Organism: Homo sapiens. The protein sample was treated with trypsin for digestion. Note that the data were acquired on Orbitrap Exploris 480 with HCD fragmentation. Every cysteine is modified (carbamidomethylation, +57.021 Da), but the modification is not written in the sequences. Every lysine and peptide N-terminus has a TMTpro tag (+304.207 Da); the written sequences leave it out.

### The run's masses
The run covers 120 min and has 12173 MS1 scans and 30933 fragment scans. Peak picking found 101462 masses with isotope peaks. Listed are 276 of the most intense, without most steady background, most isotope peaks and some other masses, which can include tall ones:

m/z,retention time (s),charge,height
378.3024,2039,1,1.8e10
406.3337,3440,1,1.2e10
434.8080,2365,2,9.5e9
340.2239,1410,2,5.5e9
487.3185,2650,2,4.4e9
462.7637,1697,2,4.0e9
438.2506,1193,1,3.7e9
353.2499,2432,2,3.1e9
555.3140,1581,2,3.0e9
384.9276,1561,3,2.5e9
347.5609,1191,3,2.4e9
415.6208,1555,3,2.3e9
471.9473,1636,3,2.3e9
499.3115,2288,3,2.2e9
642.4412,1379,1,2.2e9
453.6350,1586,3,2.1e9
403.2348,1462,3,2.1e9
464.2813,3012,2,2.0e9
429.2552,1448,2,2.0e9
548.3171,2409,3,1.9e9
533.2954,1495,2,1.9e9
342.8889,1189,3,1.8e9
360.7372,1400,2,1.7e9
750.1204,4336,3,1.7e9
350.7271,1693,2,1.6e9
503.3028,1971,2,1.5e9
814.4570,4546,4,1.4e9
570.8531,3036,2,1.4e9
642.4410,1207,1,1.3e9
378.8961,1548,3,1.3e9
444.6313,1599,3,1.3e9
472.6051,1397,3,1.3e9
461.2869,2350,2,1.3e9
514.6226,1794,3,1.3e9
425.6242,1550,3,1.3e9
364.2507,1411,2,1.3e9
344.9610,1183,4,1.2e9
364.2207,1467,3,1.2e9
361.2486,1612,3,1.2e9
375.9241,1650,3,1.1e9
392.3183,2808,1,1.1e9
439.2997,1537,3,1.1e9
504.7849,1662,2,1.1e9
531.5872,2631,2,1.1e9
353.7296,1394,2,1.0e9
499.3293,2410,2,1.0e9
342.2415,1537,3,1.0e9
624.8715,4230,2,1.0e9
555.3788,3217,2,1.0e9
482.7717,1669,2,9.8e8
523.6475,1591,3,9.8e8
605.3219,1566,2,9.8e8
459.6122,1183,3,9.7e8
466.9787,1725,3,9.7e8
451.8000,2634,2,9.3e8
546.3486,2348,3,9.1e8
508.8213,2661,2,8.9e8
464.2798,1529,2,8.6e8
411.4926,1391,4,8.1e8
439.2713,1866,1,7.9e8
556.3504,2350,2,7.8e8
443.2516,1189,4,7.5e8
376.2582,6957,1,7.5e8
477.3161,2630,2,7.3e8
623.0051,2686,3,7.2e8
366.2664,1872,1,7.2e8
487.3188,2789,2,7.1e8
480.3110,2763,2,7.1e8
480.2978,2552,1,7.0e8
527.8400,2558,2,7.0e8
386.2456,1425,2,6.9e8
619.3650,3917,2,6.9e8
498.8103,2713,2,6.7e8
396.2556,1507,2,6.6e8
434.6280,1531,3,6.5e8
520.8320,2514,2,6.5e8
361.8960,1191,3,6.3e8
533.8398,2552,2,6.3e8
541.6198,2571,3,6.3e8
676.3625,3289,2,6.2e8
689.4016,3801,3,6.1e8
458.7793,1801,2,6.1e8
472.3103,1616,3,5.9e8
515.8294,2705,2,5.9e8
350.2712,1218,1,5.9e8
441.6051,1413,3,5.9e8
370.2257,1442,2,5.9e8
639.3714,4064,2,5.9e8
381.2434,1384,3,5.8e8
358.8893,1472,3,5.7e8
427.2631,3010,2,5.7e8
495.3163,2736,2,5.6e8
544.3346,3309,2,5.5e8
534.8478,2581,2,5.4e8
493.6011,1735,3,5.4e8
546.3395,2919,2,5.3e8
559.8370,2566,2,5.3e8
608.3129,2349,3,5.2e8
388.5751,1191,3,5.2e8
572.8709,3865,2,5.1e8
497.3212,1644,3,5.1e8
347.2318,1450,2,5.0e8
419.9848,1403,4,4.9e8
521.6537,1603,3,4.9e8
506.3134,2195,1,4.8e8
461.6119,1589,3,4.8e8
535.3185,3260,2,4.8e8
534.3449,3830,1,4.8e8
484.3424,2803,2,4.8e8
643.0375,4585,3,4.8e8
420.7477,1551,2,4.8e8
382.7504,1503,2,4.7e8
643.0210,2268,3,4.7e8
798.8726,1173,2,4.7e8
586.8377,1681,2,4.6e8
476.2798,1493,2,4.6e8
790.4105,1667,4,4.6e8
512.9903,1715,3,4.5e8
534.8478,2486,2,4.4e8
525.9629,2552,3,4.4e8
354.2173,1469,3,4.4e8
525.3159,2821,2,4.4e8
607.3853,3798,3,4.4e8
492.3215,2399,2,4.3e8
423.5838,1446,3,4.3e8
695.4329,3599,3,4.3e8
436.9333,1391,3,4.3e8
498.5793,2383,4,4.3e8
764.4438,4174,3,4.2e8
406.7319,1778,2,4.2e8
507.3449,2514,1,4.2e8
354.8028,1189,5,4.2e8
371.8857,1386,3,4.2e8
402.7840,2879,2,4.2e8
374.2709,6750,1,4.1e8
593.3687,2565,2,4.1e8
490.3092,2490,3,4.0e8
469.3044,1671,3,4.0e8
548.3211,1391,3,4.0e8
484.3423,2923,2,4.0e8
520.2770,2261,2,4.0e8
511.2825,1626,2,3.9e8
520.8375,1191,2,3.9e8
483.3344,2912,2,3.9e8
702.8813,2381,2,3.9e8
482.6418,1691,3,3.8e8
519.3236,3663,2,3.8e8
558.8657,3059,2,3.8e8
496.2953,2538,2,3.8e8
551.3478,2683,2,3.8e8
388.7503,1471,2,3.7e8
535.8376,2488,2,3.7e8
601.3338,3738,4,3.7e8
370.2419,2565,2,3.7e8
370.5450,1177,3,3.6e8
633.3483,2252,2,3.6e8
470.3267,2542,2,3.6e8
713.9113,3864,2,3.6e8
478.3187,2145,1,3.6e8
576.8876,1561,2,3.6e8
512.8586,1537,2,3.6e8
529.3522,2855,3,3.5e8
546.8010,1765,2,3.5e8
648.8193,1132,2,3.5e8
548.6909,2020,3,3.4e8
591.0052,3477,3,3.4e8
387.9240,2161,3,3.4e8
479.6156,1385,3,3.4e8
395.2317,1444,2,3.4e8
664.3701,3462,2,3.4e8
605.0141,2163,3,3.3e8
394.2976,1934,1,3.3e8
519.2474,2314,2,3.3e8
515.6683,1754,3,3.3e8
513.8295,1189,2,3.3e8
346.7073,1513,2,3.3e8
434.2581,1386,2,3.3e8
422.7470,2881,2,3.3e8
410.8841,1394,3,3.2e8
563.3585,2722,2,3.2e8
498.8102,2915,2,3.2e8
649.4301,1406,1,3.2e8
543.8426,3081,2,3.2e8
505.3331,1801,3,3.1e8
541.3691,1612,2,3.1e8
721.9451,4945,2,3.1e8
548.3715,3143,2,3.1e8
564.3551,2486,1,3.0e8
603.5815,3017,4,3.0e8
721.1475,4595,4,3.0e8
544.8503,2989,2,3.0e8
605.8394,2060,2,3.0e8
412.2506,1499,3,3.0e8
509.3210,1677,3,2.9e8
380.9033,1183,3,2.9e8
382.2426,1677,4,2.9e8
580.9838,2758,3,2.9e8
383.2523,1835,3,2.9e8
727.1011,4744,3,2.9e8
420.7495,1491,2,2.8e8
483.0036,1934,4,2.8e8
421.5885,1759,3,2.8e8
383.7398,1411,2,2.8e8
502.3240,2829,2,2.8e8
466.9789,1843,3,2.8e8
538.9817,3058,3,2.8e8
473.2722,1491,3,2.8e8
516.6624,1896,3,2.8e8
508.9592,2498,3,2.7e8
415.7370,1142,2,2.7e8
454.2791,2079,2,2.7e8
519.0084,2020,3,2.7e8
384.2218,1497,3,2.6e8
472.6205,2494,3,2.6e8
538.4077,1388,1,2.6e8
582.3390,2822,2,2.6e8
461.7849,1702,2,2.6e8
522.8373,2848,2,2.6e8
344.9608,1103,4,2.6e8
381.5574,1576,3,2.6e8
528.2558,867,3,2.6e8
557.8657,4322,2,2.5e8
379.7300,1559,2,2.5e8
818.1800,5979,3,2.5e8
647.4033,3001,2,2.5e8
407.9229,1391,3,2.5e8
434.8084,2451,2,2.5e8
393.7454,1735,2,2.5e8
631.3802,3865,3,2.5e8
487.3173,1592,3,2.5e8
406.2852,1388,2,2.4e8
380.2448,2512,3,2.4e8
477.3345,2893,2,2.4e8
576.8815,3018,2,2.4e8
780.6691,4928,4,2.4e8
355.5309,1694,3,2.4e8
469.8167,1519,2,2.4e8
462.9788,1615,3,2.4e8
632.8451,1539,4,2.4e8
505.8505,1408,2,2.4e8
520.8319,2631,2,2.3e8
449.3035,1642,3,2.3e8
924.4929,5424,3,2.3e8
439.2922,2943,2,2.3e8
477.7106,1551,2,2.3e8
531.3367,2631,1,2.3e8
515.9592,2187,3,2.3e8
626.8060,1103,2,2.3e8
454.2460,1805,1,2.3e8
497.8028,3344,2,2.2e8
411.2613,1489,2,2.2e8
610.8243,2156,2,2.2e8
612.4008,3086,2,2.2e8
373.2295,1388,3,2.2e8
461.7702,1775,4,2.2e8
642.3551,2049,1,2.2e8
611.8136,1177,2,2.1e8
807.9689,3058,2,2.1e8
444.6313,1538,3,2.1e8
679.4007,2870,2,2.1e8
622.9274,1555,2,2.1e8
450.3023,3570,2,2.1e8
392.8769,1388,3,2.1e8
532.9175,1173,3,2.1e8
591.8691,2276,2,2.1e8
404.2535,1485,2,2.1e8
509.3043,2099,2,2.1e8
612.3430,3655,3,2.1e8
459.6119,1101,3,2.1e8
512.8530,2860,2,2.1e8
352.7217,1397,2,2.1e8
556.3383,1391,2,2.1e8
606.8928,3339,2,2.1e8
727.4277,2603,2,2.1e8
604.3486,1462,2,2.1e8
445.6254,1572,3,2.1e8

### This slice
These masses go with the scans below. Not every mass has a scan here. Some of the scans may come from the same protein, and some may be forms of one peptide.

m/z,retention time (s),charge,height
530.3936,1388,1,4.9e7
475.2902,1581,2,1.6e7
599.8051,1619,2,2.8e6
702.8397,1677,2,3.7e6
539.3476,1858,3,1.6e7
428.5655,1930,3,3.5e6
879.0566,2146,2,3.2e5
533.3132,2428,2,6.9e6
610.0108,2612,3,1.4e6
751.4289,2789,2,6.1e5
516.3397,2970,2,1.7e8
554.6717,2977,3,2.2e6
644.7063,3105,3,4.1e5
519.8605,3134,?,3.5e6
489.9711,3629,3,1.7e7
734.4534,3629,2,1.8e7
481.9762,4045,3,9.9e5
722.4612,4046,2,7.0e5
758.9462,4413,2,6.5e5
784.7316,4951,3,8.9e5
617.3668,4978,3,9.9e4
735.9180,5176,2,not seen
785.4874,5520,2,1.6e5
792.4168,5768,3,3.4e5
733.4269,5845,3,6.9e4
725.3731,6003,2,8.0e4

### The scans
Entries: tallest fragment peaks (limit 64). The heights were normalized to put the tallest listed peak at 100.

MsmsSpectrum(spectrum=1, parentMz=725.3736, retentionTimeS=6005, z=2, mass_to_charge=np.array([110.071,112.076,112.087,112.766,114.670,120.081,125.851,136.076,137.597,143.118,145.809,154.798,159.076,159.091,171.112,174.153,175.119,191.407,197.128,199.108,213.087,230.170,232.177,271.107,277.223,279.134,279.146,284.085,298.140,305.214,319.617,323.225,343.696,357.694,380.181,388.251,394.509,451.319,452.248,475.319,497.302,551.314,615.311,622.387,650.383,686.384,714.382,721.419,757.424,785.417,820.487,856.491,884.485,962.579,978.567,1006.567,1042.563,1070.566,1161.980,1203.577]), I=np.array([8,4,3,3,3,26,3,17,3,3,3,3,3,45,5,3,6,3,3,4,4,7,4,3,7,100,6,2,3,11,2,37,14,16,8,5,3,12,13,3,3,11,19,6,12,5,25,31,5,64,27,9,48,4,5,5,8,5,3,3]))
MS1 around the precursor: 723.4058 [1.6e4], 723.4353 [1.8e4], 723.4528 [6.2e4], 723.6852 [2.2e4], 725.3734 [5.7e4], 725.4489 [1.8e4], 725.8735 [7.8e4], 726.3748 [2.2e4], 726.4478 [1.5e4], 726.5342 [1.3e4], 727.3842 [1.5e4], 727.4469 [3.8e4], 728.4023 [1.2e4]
Assigned peaks: y2 +PY (279.134) | y3 +T (380.181) | b1 +M(ox) (452.248) | b2 +Y (615.311) | b3 +V (714.382) | b4 +A (785.417) | b5 +V (884.485) | b6 +W (1070.566) | b2-CH4SO (551.314) | b3-CH4SO (650.383) | b4-CH4SO (721.419) | b5-CH4SO (820.487) | b6-CH4SO (1006.567) | a3 (686.384) | a4 (757.424) | a5 (856.491) | a6 (1042.563) | internal-VA-CO (143.118) | internal-VA (171.112) | internal-TP (199.108) | Imm-Y (136.076) | Imm-W (159.091) | cleaved tag (305.214)
Candidate peptides:
- M(ox)YVAVWTPY - 0.99

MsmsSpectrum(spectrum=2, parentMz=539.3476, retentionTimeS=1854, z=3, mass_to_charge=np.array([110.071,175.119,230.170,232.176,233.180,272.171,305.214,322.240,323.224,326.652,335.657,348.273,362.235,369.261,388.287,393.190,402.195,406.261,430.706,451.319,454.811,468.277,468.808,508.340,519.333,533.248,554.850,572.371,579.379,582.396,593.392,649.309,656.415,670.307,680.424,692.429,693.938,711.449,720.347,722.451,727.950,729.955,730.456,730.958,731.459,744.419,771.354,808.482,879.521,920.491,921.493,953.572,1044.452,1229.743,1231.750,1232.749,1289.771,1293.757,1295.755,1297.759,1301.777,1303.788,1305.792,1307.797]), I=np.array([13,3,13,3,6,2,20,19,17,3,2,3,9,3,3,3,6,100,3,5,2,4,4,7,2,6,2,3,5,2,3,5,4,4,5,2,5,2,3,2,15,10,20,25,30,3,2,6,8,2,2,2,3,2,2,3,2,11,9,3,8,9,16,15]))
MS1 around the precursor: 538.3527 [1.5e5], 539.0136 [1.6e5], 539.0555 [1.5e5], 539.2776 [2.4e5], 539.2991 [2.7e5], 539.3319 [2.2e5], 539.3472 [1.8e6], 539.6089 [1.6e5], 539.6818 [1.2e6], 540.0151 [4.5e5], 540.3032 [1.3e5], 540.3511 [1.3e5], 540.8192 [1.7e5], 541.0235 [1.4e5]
Assigned peaks: y1 +K (451.319) | y2 +G (508.340) | y3 +A (579.379) | y4 +T (680.424) | y6 +GA (808.482) | y7 +A (879.521) | b1 2+ +K (369.261) | b4 2+ +AGA (468.808) | b5 2+ +T (519.333) | b6 2+ +A (554.850) | cleaved tag (305.214)
Candidate peptides:
- KAGATAGK - 0.90

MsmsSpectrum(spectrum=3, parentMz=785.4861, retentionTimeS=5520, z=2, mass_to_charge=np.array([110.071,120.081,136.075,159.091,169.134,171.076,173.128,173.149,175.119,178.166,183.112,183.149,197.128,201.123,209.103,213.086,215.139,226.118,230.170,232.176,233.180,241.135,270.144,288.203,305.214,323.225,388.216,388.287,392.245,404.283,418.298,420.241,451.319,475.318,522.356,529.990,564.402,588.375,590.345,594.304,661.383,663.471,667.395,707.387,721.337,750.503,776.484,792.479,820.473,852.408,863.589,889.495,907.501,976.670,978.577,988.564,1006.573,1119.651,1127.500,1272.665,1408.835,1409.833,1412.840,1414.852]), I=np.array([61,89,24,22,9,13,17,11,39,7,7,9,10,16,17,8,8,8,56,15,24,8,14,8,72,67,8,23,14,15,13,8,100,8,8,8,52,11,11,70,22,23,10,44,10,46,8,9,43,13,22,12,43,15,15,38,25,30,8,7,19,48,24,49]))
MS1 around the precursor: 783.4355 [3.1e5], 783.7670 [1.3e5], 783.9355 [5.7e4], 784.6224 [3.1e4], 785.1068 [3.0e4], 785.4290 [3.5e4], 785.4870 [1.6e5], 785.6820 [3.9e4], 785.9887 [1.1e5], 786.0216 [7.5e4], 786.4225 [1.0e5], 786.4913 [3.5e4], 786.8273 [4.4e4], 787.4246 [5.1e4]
Assigned peaks: y1 +K (451.319) | y2 +L (564.402) | y3 +V (663.471) | y4 +S (750.503) | y5 +L (863.589) | y6 +I (976.670) | b1 +S (392.245) | b3 +SD (594.304) | b4 +I (707.387) | b5 +L (820.473) | b6 +S (907.501) | b7 +V (1006.573) | b8 +L (1119.651) | b6-H2O (889.495) | b7-H2O (988.564) | a5 (792.479) | a7 (978.577) | precursor-H2O 2+ (776.484) | cleaved tag (305.214)
Candidate peptides:
- SSDILSVLK - 0.99

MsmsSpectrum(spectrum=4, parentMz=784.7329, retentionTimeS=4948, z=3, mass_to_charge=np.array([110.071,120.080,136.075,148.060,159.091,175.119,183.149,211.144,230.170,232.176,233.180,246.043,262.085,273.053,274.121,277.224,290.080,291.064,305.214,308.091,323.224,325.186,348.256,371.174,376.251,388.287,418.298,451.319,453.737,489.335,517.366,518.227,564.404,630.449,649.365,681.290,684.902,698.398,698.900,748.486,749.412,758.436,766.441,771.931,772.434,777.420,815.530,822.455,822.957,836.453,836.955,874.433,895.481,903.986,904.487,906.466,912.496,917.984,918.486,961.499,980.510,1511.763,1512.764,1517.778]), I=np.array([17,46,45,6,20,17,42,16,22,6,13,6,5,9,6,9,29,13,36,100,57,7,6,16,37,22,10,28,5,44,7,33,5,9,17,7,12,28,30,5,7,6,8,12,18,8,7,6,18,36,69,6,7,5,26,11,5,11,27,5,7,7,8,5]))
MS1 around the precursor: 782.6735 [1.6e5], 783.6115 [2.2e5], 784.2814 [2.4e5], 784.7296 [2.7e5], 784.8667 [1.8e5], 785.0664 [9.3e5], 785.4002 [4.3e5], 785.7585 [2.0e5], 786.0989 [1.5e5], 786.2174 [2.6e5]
Assigned peaks: y1 +E (148.060) | y2 +C (308.091) | y4 +PI (518.227) | y5 +Y (681.290) | b1 +A (376.251) | b2 +I (489.335) | b3 +C (649.365) | b4 +Q (777.420) | b5 +E (906.466) | b7 2+ +GK (698.398) | b8 2+ +F (771.931) | b9 2+ +E (836.453) | b10 2+ +Y (917.984) | y2-H2O (290.080) | a1 (348.256) | internal-PI-CO (183.149) | internal-PI (211.144) | internal-IC (274.121) | internal-PIC (371.174) | internal-EGKF (766.441) | Imm-F (120.080) | Imm-Y (136.075) | cleaved tag (305.214) | b7 2+ M+1 (698.900) | b8 2+ M+1 (772.434) | b9 2+ M+1 (836.955)
Candidate peptides:
- AICQEGKFEYPICE - 0.99

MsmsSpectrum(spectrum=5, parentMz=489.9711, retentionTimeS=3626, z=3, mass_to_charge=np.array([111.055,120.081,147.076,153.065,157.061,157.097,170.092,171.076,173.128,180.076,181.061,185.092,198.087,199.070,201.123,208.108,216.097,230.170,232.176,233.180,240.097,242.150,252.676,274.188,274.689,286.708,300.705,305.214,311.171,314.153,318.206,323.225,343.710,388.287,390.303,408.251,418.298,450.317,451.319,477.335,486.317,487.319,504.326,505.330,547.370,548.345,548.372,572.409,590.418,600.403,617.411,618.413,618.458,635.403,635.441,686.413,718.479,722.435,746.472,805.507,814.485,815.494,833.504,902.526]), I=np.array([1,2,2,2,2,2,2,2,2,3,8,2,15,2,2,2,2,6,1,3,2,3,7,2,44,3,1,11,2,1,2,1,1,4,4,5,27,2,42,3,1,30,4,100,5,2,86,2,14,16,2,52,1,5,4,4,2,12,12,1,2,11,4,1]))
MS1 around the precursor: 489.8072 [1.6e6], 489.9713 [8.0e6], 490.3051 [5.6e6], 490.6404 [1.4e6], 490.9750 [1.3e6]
Assigned peaks: y1 +K (451.319) | y2 +P (548.372) | y2 2+ (274.689) | y3 +S (635.403) | y3 2+ (318.206) | y4 +S (722.435) | b1 +L (418.298) | b2 +S (505.330) | b3 +I (618.413) | b4 +Q (746.472) | b5 +S (833.504) | b2-H2O (487.319) | b3-H2O (600.403) | b5-H2O (815.494) | b6-H2O (902.526) | a1 (390.303) | a2 (477.335) | a3 (590.418) | a4 (718.479) | a5 (805.507) | internal-SP-CO (157.097) | internal-SI-CO (173.128) | internal-SP (185.092) | internal-QS-H2O (198.087) | internal-SI (201.123) | internal-QS (216.097) | internal-IQ (242.150) | cleaved tag (305.214)
Candidate peptides:
- LSIQSSPK - 0.99

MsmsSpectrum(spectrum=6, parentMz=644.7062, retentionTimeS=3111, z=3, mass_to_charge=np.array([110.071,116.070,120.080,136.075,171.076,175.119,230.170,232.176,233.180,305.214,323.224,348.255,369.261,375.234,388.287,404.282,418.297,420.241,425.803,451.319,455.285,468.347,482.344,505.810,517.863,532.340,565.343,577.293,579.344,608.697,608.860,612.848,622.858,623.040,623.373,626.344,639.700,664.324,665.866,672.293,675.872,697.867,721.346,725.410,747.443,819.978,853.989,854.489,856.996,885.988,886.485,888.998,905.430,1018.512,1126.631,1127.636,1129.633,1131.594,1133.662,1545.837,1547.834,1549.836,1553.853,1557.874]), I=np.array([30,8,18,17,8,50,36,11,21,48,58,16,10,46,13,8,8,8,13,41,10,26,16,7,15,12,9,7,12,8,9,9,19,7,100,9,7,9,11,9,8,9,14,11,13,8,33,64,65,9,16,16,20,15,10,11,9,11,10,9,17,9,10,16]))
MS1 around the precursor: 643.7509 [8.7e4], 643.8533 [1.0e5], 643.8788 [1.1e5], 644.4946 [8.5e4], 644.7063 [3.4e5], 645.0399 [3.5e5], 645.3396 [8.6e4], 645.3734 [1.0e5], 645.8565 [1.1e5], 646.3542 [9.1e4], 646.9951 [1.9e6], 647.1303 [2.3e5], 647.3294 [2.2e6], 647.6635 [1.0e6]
Assigned peaks: y1 +R (175.119) | y3 +SL (375.234) | y5 +SD (577.293) | y6 +S (664.324) | b1 2+ +K (369.261) | b2 2+ +L (425.803) | b3 2+ +I (482.344) | b4 2+ +A (517.863) | b9 (1557.874) | y9-CH4SO (905.430) | y10-CH4SO (1018.512) | y11-CH4SO (1131.594) | precursor-CH4SO 3+ (623.373) | cleaved tag (305.214)
Candidate peptides:
- KLIASM(ox)SSDSLR - 0.99

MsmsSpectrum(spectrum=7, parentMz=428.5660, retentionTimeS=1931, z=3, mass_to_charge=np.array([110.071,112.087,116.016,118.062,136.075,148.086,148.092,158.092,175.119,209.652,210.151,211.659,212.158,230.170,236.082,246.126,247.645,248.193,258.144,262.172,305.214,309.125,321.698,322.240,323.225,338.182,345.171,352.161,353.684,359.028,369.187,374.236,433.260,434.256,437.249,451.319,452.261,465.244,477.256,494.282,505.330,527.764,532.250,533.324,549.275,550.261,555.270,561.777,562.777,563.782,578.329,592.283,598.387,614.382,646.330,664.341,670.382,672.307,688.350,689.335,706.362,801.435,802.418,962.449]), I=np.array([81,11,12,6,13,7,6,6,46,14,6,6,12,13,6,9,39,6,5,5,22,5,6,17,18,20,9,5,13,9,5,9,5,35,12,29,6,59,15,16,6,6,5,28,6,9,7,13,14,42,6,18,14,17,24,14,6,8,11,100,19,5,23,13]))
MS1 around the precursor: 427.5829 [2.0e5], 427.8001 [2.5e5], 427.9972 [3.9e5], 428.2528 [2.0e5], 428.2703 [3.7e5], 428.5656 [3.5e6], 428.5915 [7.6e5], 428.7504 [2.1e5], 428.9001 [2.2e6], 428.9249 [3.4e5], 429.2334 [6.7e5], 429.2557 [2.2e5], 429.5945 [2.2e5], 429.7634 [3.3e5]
Assigned peaks: y1 +R (175.119) | y2 +Y (338.182) | y3 +R (494.282) | y3 2+ (247.645) | y5 +PD (706.362) | y5 2+ (353.684) | b1 +C (465.244) | b2 +I (578.329) | y1-NH3 (158.092) | y3-NH3 (477.256) | y4-NH3 (592.283) | y5-H2O (688.350) | y5-NH3 (689.335) | y5-NH3 2+ (345.171) | y6-H2O (801.435) | y6-NH3 (802.418) | a1 (437.249) | internal-PDR (369.187) | internal-PDRY (532.250) | Imm-R-NH3 (112.087) | Imm-Y (136.075) | cleaved tag (305.214)
Candidate peptides:
- CIPDRYR - 0.99

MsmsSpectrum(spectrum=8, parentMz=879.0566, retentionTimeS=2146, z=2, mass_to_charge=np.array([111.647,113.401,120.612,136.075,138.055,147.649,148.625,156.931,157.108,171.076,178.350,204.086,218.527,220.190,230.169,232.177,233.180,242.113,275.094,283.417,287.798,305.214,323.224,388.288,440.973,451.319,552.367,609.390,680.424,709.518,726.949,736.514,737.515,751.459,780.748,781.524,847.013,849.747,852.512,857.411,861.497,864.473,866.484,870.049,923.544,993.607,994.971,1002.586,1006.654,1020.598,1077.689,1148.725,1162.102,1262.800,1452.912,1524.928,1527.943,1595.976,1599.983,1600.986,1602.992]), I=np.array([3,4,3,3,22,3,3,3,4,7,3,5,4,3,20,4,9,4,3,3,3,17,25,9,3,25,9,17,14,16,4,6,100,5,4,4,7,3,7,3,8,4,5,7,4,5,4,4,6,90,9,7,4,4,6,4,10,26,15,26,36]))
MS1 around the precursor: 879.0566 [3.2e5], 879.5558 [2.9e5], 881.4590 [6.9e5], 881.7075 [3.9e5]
Assigned peaks: y1 +K (451.319) | y2 +T (552.367) | y3 +G (609.390) | y4 +A (680.424) | y5 +A (751.459) | y6 +T (852.512) | y7 +A (923.544) | y8 +P (1020.598) | b1 +K (737.515) | b4 +PAT (1006.654) | b5 +A (1077.689) | b6 +A (1148.725) | y8-H2O (1002.586) | a1 (709.518) | precursor-H2O 2+ (870.049) | cleaved tag (305.214)
Candidate peptides:
- KPATAAGTK - 0.99

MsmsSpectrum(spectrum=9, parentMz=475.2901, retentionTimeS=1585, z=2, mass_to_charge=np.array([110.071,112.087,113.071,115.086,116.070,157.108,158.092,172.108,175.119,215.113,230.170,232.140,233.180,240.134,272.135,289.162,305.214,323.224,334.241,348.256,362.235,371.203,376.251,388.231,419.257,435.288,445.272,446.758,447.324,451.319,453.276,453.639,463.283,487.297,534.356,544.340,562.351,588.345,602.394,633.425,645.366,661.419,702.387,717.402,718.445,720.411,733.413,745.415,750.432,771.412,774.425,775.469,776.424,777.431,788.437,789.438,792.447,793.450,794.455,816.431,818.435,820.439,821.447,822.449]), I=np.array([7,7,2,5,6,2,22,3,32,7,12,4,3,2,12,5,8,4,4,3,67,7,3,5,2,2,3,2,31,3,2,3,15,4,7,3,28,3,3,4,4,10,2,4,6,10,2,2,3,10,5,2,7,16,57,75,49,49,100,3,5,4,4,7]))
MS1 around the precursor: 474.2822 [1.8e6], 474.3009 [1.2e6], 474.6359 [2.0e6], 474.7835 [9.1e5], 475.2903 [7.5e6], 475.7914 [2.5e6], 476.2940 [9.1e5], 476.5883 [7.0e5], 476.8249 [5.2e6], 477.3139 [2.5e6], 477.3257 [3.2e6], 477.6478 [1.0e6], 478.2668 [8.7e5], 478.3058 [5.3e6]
Assigned peaks: y1 +R (175.119) | y2 +G (232.140) | y3 +G (289.162) | y4 +V (388.231) | y5 +V (487.297) | y6 +T (588.345) | b1 +G (362.235) | b2 +T (463.283) | b3 +V (562.351) | b4 +V (661.419) | b5 +G (718.445) | b6 +G (775.469) | y1-H2O (157.108) | y1-NH3 (158.092) | y2-NH3 (215.113) | y3-NH3 (272.135) | y4-NH3 (371.203) | b2-H2O (445.272) | b3-H2O (544.340) | a1 (334.241) | a2 (435.288) | a3 (534.356) | a4 (633.425) | Imm-R-NH3 (112.087) | cleaved tag (305.214)
Candidate peptides:
- GTVVGGR - 0.99

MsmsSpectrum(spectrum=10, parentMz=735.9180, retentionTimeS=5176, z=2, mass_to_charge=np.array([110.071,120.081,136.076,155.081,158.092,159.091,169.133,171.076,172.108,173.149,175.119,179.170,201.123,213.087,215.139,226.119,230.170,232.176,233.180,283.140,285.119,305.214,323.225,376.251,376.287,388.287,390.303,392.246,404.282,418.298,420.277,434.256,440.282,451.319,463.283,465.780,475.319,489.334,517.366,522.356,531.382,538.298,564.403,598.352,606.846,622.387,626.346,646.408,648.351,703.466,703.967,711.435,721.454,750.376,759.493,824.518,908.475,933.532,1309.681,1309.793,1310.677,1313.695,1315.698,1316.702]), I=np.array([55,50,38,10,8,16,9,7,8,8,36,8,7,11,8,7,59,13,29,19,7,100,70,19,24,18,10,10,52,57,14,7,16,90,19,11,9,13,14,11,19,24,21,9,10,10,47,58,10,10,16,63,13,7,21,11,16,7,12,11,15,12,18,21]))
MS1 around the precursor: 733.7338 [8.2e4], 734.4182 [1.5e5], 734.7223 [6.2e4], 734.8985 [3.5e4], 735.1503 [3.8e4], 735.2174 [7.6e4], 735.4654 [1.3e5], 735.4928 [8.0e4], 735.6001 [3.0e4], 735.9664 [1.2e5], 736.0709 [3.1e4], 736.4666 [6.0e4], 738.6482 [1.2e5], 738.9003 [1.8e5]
Assigned peaks: y1 +R (175.119) | y4 +IYS (538.298) | y6 +PD (750.376) | b1 +A (376.251) | b2 +V (475.319) | b3 +F (622.387) | b4 +V (721.454) | b6 +PD (933.532) | y1-NH3 (158.092) | Imm-F (120.081) | Imm-Y (136.076) | cleaved tag (305.214)
Candidate peptides:
- AVFVPDIYSR - 0.70

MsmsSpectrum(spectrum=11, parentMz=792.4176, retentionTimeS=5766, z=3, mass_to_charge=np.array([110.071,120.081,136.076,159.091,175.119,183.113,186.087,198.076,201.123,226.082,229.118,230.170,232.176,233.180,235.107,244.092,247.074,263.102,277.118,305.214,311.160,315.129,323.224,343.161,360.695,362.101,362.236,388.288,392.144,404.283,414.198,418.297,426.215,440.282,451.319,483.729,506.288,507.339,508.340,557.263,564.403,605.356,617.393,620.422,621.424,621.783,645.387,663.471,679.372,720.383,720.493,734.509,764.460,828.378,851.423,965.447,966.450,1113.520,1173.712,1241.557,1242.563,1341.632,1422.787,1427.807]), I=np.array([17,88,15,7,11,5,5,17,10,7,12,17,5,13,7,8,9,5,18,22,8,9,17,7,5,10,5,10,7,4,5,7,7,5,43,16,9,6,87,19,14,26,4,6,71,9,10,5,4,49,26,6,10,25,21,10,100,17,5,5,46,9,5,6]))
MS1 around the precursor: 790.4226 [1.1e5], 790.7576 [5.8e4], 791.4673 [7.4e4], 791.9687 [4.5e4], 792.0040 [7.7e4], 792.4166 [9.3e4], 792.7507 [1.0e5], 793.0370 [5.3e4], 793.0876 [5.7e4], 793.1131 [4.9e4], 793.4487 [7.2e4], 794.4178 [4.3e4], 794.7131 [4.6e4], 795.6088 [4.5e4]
Assigned peaks: y1 +K (451.319) | y2 +G (508.340) | y3 +L (621.424) | y4 +V (720.493) | b2 +SN (506.288) | b3 +V (605.356) | b4 +D (720.383) | b5 +M (851.423) | b6 +D (966.450) | b7 +F (1113.520) | b8 +E (1242.563) | b9 +V (1341.632) | internal-NA (186.087) | internal-EV-CO (201.123) | internal-EN-H2O (226.082) | internal-EV (229.118) | internal-DF-CO (235.107) | internal-EN (244.092) | internal-DM (247.074) | internal-DF (263.102) | internal-FE (277.118) | internal-ENA (315.129) | internal-VEN (343.161) | internal-DMD (362.101) | internal-DFE (392.144) | internal-VENA (414.198) | Imm-F (120.081) | cleaved tag (305.214)
Candidate peptides:
- SNVDMDFEVENAVLGK - 0.99

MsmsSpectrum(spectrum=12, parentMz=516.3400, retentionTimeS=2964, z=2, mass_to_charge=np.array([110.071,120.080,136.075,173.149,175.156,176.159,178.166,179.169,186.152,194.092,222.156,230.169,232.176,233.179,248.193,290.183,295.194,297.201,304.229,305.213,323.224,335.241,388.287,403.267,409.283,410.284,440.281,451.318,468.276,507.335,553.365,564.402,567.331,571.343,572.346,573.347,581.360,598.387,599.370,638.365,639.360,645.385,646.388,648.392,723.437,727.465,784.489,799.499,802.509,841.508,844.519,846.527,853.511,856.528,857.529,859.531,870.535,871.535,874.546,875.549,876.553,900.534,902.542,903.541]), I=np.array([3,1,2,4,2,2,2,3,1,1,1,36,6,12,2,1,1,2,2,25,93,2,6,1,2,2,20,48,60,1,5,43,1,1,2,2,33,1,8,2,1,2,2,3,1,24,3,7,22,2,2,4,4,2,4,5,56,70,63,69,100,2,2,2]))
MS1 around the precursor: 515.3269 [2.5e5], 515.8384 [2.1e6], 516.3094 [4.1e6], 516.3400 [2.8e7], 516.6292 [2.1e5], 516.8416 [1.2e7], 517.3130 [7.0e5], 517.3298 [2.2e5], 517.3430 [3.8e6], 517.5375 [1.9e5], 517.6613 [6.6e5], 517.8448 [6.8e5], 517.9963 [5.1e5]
Assigned peaks: -
Candidate peptides: unassigned

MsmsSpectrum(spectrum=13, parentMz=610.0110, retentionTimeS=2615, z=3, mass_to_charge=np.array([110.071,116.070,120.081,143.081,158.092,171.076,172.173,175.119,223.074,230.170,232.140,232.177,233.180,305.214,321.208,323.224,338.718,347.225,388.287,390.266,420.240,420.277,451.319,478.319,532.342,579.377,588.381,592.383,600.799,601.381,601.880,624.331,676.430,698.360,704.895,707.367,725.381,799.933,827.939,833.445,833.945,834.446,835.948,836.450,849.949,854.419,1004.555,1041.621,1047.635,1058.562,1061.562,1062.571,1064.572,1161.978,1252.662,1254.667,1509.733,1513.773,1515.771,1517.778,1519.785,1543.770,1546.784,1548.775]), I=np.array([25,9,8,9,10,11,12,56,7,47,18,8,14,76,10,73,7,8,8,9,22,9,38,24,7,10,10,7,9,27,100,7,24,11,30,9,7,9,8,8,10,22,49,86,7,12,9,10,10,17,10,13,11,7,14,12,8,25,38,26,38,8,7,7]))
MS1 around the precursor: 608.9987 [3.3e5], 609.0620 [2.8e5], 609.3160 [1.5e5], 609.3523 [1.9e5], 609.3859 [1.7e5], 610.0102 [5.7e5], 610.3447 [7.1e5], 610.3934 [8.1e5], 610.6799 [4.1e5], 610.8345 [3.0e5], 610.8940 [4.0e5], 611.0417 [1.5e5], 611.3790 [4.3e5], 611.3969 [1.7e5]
Assigned peaks: y1 +K (451.319) | y2 +Q (579.377) | y3 +P (676.430) | y3 2+ (338.718) | y10 2+ (704.895) | b1 +D (420.240) | b3 +FG (624.331) | b4 +T (725.381) | b5 +E (854.419) | b4-H2O (707.367) | Imm-F (120.081) | cleaved tag (305.214)
Candidate peptides:
- DFGTEAARPQK - 0.90

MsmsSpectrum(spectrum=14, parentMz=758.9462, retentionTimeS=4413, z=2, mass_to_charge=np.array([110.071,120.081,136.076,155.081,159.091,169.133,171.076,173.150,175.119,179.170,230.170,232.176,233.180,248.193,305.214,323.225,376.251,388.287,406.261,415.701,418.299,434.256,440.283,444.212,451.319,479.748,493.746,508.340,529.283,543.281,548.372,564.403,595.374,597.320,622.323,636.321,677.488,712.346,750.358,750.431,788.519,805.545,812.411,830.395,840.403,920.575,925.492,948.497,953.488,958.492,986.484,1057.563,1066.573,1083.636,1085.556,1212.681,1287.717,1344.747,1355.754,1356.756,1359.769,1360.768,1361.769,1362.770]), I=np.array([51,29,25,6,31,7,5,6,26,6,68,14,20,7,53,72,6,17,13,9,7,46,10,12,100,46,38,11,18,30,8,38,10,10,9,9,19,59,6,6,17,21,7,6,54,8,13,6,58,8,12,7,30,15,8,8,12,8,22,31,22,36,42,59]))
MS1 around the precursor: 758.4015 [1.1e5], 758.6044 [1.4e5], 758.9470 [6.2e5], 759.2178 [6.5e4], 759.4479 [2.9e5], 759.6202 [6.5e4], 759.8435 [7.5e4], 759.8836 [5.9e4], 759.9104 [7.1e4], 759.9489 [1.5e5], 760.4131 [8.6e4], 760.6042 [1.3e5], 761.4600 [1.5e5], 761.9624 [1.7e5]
Assigned peaks: y1 +K (451.319) | y2 +L (564.403) | y3 +L (677.488) | y4 +Q (805.545) | y5 +D (920.575) | y6 +Y (1083.636) | b1 +E (434.256) | b2 +Y (597.320) | b3 +D (712.346) | b4 +Q (840.403) | b5 +L (953.488) | b6 +L (1066.573) | y4-NH3 (788.519) | a1 (406.261) | a4 (812.411) | a5 (925.492) | precursor-NH3 2+ (750.431) | Imm-Y (136.076) | cleaved tag (305.214)
Candidate peptides:
- EYDQLLK - 0.99

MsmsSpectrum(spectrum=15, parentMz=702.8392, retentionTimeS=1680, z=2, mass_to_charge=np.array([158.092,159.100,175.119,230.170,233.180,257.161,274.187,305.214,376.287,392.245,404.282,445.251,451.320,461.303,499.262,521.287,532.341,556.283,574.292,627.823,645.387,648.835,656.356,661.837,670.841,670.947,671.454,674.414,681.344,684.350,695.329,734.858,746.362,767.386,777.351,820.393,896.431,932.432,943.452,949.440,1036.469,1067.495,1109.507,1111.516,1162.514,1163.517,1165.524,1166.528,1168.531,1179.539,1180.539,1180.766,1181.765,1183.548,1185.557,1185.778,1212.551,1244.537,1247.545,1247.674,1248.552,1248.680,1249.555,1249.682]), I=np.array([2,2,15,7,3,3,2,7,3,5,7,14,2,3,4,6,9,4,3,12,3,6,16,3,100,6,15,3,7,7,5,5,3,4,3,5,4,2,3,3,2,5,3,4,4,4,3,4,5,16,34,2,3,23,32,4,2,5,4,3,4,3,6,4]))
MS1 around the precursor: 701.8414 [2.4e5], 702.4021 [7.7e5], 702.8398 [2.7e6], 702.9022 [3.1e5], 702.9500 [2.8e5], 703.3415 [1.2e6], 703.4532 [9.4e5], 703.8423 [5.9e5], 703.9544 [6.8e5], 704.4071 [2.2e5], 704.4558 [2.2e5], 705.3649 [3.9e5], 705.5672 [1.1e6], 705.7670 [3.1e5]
Assigned peaks: y1 +R (175.119) | y2 +V (274.187) | y4 +GN (445.251) | y5 +E (574.292) | b1 +S (392.245) | b2 +E (521.287) | b3 +Y (684.350) | y1-NH3 (158.092) | y2-NH3 (257.161) | y5-H2O (556.283) | y7-CH4SO (820.393) | y8-CH4SO (949.440) | b4-CH4SO (767.386) | b5-CH4SO (896.431) | b7-CH4SO (1067.495) | b8-H2O (1212.551) | a3 (656.356) | precursor-CH4SO 2+ (670.841) | cleaved tag (305.214)
Candidate peptides:
- SEYM(ox)EGNVR - 0.99

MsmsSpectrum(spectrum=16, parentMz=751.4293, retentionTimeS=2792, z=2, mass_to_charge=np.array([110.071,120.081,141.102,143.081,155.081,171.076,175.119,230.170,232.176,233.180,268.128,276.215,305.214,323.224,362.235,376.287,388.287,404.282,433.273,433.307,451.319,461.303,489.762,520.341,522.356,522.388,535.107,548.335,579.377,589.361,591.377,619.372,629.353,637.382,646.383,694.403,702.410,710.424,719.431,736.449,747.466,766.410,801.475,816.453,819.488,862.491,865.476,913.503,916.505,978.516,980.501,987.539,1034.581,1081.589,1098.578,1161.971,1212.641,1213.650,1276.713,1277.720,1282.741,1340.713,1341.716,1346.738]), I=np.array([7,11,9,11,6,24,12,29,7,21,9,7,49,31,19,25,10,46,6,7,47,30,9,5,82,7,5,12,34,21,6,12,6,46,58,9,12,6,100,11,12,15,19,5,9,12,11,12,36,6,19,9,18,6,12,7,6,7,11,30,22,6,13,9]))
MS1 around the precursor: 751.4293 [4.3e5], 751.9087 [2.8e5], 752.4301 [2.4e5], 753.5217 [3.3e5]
Assigned peaks: y1 +K (451.319) | y2 +A (522.356) | y3 +N(deam) (637.382) | y4 +V (736.449) | y8 (1098.578) | b1 +V (404.282) | b2 +G (461.303) | b3 +S (548.335) | b4 +A (619.372) | b5 +M(ox) (766.410) | b6 +V (865.476) | b7 +N(deam) (980.501) | y4-NH3 (719.431) | y5-CH4SO (819.488) | y8-CH4SO (1034.581) | b5-CH4SO (702.410) | b6-CH4SO (801.475) | b7-CH4SO (916.505) | b8-CH4SO (987.539) | a1 (376.287) | a2 (433.307) | a3 (520.341) | a4 (591.377) | cleaved tag (305.214)
Candidate peptides:
- VGSAM(ox)VN(deam)AK - 0.99

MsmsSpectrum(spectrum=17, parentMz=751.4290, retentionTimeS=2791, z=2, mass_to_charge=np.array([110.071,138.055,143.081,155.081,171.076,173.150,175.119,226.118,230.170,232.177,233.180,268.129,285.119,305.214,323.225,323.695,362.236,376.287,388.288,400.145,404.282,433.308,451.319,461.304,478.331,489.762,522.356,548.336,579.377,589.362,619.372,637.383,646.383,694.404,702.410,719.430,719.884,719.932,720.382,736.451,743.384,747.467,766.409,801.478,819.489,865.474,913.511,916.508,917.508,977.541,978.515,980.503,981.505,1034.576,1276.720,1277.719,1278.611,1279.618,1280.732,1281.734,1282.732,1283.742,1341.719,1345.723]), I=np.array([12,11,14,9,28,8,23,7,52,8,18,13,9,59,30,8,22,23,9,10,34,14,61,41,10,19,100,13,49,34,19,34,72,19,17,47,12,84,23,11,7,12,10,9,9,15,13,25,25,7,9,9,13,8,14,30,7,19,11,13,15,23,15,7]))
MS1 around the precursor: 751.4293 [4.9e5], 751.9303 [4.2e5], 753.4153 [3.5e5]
The same precursor as scan 16 and at about the same time. The peaks in common include that scan's b4, b5, b6, b7, y1, y2, y3 and y4.
Assigned peaks: y1 +K (451.319) | y2 +A (522.356) | y3 +N(deam) (637.383) | y4 +V (736.451) | b1 +V (404.282) | b2 +G (461.304) | b3 +S (548.336) | b4 +A (619.372) | b5 +M(ox) (766.409) | b6 +V (865.474) | b7 +N(deam) (980.503) | y4-NH3 (719.430) | y5-CH4SO (819.489) | y8-CH4SO (1034.576) | b5-CH4SO (702.410) | b6-CH4SO (801.478) | b7-CH4SO (916.508) | a1 (376.287) | a2 (433.308) | cleaved tag (305.214) | b7-CH4SO M+1 (917.508)
Candidate peptides:
- VGSAM(ox)VN(deam)AK - 0.99

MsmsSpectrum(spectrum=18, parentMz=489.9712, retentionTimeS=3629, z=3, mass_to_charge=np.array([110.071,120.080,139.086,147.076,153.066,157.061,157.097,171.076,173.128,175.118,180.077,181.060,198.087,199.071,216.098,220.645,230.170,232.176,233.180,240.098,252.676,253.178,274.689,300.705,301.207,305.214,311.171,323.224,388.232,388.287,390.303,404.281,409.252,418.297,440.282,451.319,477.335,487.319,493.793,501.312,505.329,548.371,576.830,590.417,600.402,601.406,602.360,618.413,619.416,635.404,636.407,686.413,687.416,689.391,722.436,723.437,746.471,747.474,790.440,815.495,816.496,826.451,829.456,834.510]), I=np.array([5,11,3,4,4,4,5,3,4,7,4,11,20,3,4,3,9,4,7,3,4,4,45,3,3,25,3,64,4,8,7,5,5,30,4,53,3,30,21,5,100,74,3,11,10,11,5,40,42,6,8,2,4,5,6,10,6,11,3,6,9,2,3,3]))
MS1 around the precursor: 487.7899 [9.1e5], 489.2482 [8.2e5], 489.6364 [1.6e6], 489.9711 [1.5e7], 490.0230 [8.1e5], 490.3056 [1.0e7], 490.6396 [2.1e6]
The same precursor as scan 5 and at about the same time. The peaks in common include that scan's b2, b3, b4, y1, y2, y2 2+, y3 and y4.
Assigned peaks: y1 +K (451.319) | y2 +P (548.371) | y2 2+ (274.689) | y3 +S (635.404) | y4 +S (722.436) | b1 +L (418.297) | b2 +S (505.329) | b3 +I (618.413) | b4 +Q (746.471) | b2-H2O (487.319) | b3-H2O (600.402) | b5-H2O (815.495) | a1 (390.303) | a2 (477.335) | a3 (590.417) | internal-QS-H2O (198.087) | internal-QS (216.098) | cleaved tag (305.214)
Candidate peptides:
- LSIQSSPK - 0.99

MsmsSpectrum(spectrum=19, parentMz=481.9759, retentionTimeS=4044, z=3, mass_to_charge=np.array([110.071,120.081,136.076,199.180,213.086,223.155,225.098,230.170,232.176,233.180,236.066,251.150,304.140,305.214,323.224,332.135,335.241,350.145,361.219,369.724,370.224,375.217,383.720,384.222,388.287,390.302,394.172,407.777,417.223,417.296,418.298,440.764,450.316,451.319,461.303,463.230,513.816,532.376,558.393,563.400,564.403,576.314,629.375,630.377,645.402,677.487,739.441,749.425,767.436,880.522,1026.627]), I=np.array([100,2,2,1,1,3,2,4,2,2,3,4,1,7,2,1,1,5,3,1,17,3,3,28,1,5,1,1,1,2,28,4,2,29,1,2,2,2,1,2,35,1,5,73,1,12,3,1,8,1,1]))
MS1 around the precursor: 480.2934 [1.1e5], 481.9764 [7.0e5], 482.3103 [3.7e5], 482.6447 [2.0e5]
Assigned peaks: y1 +K (451.319) | y2 +I (564.403) | y3 +L (677.487) | y4 2+ +H (407.777) | y6 +PD (1026.627) | y6 2+ (513.816) | b1 +L (418.298) | b3 +PD (630.377) | b4 +H (767.436) | b4 2+ (384.222) | b5 +L (880.522) | b5 2+ (440.764) | b4-H2O (749.425) | b4-H2O 2+ (375.217) | a1 (390.302) | a4 (739.441) | internal-PD (213.086) | internal-HL-CO (223.155) | internal-HL (251.150) | internal-PDH (350.145) | internal-PDHL (463.230) | internal-PDHLI (576.314) | Imm-H (110.071) | cleaved tag (305.214)
Candidate peptides:
- LPDHLIK - 0.99

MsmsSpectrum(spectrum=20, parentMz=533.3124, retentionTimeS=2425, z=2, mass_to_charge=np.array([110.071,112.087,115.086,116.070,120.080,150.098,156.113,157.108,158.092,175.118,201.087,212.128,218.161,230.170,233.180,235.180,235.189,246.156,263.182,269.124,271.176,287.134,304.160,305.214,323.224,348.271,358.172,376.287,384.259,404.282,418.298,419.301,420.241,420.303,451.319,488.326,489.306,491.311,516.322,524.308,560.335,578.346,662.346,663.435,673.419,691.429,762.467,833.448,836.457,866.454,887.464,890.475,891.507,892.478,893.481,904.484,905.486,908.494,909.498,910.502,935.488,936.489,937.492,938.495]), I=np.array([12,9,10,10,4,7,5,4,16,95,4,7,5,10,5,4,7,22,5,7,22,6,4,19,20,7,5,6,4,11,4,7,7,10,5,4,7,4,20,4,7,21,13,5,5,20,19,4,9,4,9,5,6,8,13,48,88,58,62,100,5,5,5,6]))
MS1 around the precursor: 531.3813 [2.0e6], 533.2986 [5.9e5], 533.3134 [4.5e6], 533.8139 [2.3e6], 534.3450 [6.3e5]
Assigned peaks: y1 +R (175.118) | y2 +E (304.160) | y6 (662.346) | b1 +V (404.282) | b2 +S (491.311) | b3 +S (578.346) | b4 +L (691.429) | b5 +A (762.467) | b6 +E (891.507) | y1-H2O (157.108) | y1-NH3 (158.092) | y2-NH3 (287.134) | y3-NH3 (358.172) | b3-H2O (560.335) | b4-H2O (673.419) | a1 (376.287) | a4 (663.435) | precursor-H2O 2+ (524.308) | Imm-R-NH3 (112.087) | cleaved tag (305.214)
Candidate peptides:
- VSSLAER - 0.99

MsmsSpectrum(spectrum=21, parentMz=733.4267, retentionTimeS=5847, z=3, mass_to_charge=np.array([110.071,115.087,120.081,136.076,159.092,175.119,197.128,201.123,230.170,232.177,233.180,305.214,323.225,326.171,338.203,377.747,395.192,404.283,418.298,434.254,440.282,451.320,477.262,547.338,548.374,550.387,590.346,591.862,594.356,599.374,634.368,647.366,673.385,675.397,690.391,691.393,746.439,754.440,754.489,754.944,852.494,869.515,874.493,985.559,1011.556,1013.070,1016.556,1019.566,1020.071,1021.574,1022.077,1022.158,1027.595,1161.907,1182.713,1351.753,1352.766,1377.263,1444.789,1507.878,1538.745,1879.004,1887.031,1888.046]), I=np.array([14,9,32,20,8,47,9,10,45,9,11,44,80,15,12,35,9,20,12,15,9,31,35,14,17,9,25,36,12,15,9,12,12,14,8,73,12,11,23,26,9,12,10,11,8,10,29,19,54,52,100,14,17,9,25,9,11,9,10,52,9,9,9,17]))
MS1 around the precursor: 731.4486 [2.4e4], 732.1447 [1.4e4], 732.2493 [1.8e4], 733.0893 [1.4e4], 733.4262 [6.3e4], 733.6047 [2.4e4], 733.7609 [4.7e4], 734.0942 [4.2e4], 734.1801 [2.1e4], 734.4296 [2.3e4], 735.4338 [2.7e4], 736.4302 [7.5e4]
Assigned peaks: y1 +R (175.119) | y3 +FK (754.489) | y3 2+ (377.747) | y4 +D (869.515) | y7 +SLI (1182.713) | y7 2+ (591.862) | y10 +PLD (1507.878) | y10 2+ (754.440) | b2 +GD (477.262) | b3 +L (590.346) | b4 +T (691.393) | b7 +PLD (1016.556) | b11 (1444.789) | y4-NH3 (852.494) | b4-H2O (673.385) | internal-PLD (326.171) | Imm-F (120.081) | cleaved tag (305.214)
Candidate peptides:
- GDLTPLDSLIDFKR - 0.99

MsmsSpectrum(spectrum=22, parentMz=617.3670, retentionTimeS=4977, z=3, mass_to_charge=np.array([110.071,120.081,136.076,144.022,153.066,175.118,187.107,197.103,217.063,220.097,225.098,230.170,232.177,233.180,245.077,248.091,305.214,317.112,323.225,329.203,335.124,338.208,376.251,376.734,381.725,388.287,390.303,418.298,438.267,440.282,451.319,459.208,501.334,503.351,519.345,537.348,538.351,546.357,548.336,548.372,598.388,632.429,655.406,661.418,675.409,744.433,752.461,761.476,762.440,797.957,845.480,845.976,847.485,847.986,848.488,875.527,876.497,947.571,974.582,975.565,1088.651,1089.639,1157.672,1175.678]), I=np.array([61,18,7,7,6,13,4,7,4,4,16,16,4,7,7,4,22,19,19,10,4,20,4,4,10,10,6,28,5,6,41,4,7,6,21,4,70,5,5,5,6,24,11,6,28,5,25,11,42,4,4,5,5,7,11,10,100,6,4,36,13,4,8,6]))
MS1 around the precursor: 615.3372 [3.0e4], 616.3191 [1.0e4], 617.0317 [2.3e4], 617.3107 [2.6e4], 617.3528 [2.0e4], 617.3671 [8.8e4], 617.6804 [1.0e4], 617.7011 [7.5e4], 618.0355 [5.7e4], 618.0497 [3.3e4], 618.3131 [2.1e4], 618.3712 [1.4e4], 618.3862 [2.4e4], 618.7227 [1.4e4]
Assigned peaks: y1 +K (451.319) | y2 +S (538.351) | y3 +H (675.409) | y3 2+ (338.208) | y4 +S (762.440) | y4 2+ (381.725) | y5 +I (875.527) | y5 2+ (438.267) | b1 +I (418.298) | b2 +T (519.345) | b3 +L (632.429) | b4 +E (761.476) | b5 +D (876.497) | b6 +V (975.565) | b7 +I (1088.651) | b8 +S (1175.678) | y3-H2O 2+ (329.203) | y4-H2O (744.433) | b2-H2O (501.334) | b8-H2O (1157.672) | a1 (390.303) | a6 (947.571) | internal-SH-CO (197.103) | internal-SH (225.098) | internal-ED (245.077) | internal-TLED (459.208) | Imm-H (110.071) | cleaved tag (305.214)
Candidate peptides:
- ITLEDVISHSK - 0.99

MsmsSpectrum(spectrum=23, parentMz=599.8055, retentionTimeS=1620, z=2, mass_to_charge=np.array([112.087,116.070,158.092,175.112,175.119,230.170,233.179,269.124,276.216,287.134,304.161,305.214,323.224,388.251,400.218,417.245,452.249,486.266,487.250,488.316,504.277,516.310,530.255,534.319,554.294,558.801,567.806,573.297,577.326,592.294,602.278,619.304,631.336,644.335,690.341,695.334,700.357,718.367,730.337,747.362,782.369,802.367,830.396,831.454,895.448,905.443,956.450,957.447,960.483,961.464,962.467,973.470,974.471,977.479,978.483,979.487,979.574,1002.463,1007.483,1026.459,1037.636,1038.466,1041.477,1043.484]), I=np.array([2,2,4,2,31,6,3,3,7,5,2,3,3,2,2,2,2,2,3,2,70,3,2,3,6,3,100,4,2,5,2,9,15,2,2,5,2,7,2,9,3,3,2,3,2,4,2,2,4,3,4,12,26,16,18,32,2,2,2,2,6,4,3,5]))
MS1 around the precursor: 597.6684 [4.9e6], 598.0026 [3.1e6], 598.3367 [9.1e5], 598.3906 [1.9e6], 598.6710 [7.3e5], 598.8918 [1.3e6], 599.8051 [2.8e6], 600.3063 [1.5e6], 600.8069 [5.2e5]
Assigned peaks: y1 +R (175.119) | y2 +E (304.161) | y3 +L (417.245) | y4 +S (504.277) | y6 +EG (690.341) | b4 (695.334) | b5 +S (782.369) | b6 +L (895.448) | y1-NH3 (158.092) | y2-NH3 (287.134) | y3-NH3 (400.218) | y4-H2O (486.266) | y4-NH3 (487.250) | b4-CH4SO (631.336) | b5-CH4SO (718.367) | b6-CH4SO (831.454) | precursor-CH4SO 2+ (567.806) | Imm-R-NH3 (112.087) | cleaved tag (305.214)
Candidate peptides:
- GM(ox)EGSLER - 0.45
- M(ox)DQISER - 0.40
- M(ox)GEGSLER - 0.15

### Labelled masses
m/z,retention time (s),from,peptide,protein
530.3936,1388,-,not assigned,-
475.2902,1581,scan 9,GTVVGGR,UFL1 (or a close relative)
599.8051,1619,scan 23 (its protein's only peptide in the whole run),GM(ox)EGSLER (only a guess),"ZNF438, if the peptide is right (rests on one peptide)"
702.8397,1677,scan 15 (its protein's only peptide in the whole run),SEYM(ox)EGNVR,ANPEP (rests on one peptide)
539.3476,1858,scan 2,KAGATAGK,H1-3
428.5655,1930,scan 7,CIPDRYR,SOST
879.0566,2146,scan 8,KPATAAGTK,H1-3
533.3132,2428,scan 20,VSSLAER,WASF2 (or a close relative)
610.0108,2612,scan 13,DFGTEAARPQK,SOST
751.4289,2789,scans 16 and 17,VGSAM(ox)VN(deam)AK,F13A1
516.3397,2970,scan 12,not assigned,-
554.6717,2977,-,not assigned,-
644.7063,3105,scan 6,KLIASM(ox)SSDSLR,F13A1
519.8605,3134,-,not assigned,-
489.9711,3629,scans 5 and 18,LSIQSSPK,F13A1
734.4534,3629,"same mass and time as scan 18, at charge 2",LSIQSSPK,F13A1
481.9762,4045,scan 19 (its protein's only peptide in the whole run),LPDHLIK,LIPA (rests on one peptide)
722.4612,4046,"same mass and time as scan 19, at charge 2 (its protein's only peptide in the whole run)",LPDHLIK,LIPA (rests on one peptide)
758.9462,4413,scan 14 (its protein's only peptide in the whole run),EYDQLLK,BCAP29 (rests on one peptide)
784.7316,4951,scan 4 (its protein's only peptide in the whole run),AICQEGKFEYPICE,CFHR5 (rests on one peptide)
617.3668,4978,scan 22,ITLEDVISHSK,IQGAP2
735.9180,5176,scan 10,AVFVPDIYSR (uncertain),"UFL1, if the peptide is right"
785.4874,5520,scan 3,SSDILSVLK,IQGAP2
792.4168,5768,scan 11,SNVDMDFEVENAVLGK,F13A1
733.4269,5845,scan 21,GDLTPLDSLIDFKR,GSDMA
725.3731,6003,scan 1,M(ox)YVAVWTPY,F13A1

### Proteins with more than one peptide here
- Scans 1, 5, 6, 11, 16, 17 and 18: 5 peptides of Coagulation factor XIII A chain (F13A1, P00488). These scans cover residues 145-152, 160-168, 262-270, 517-532 and 705-716 of its 732 residues.
- Scans 2 and 8: 2 peptides of Histone H1.3 (H1-3, P16402). These scans cover residues 26-33 and 161-169 of its 221 residues.
- Scans 3 and 22: 2 peptides of Ras GTPase-activating-like protein IQGAP2 (IQGAP2, Q13576). These scans cover residues 554-562 and 840-850 of its 1575 residues.
- Scans 7 and 13: 2 peptides of Sclerostin (SOST, Q9BQB4). These scans cover residues 134-140 and 181-191 of its 213 residues.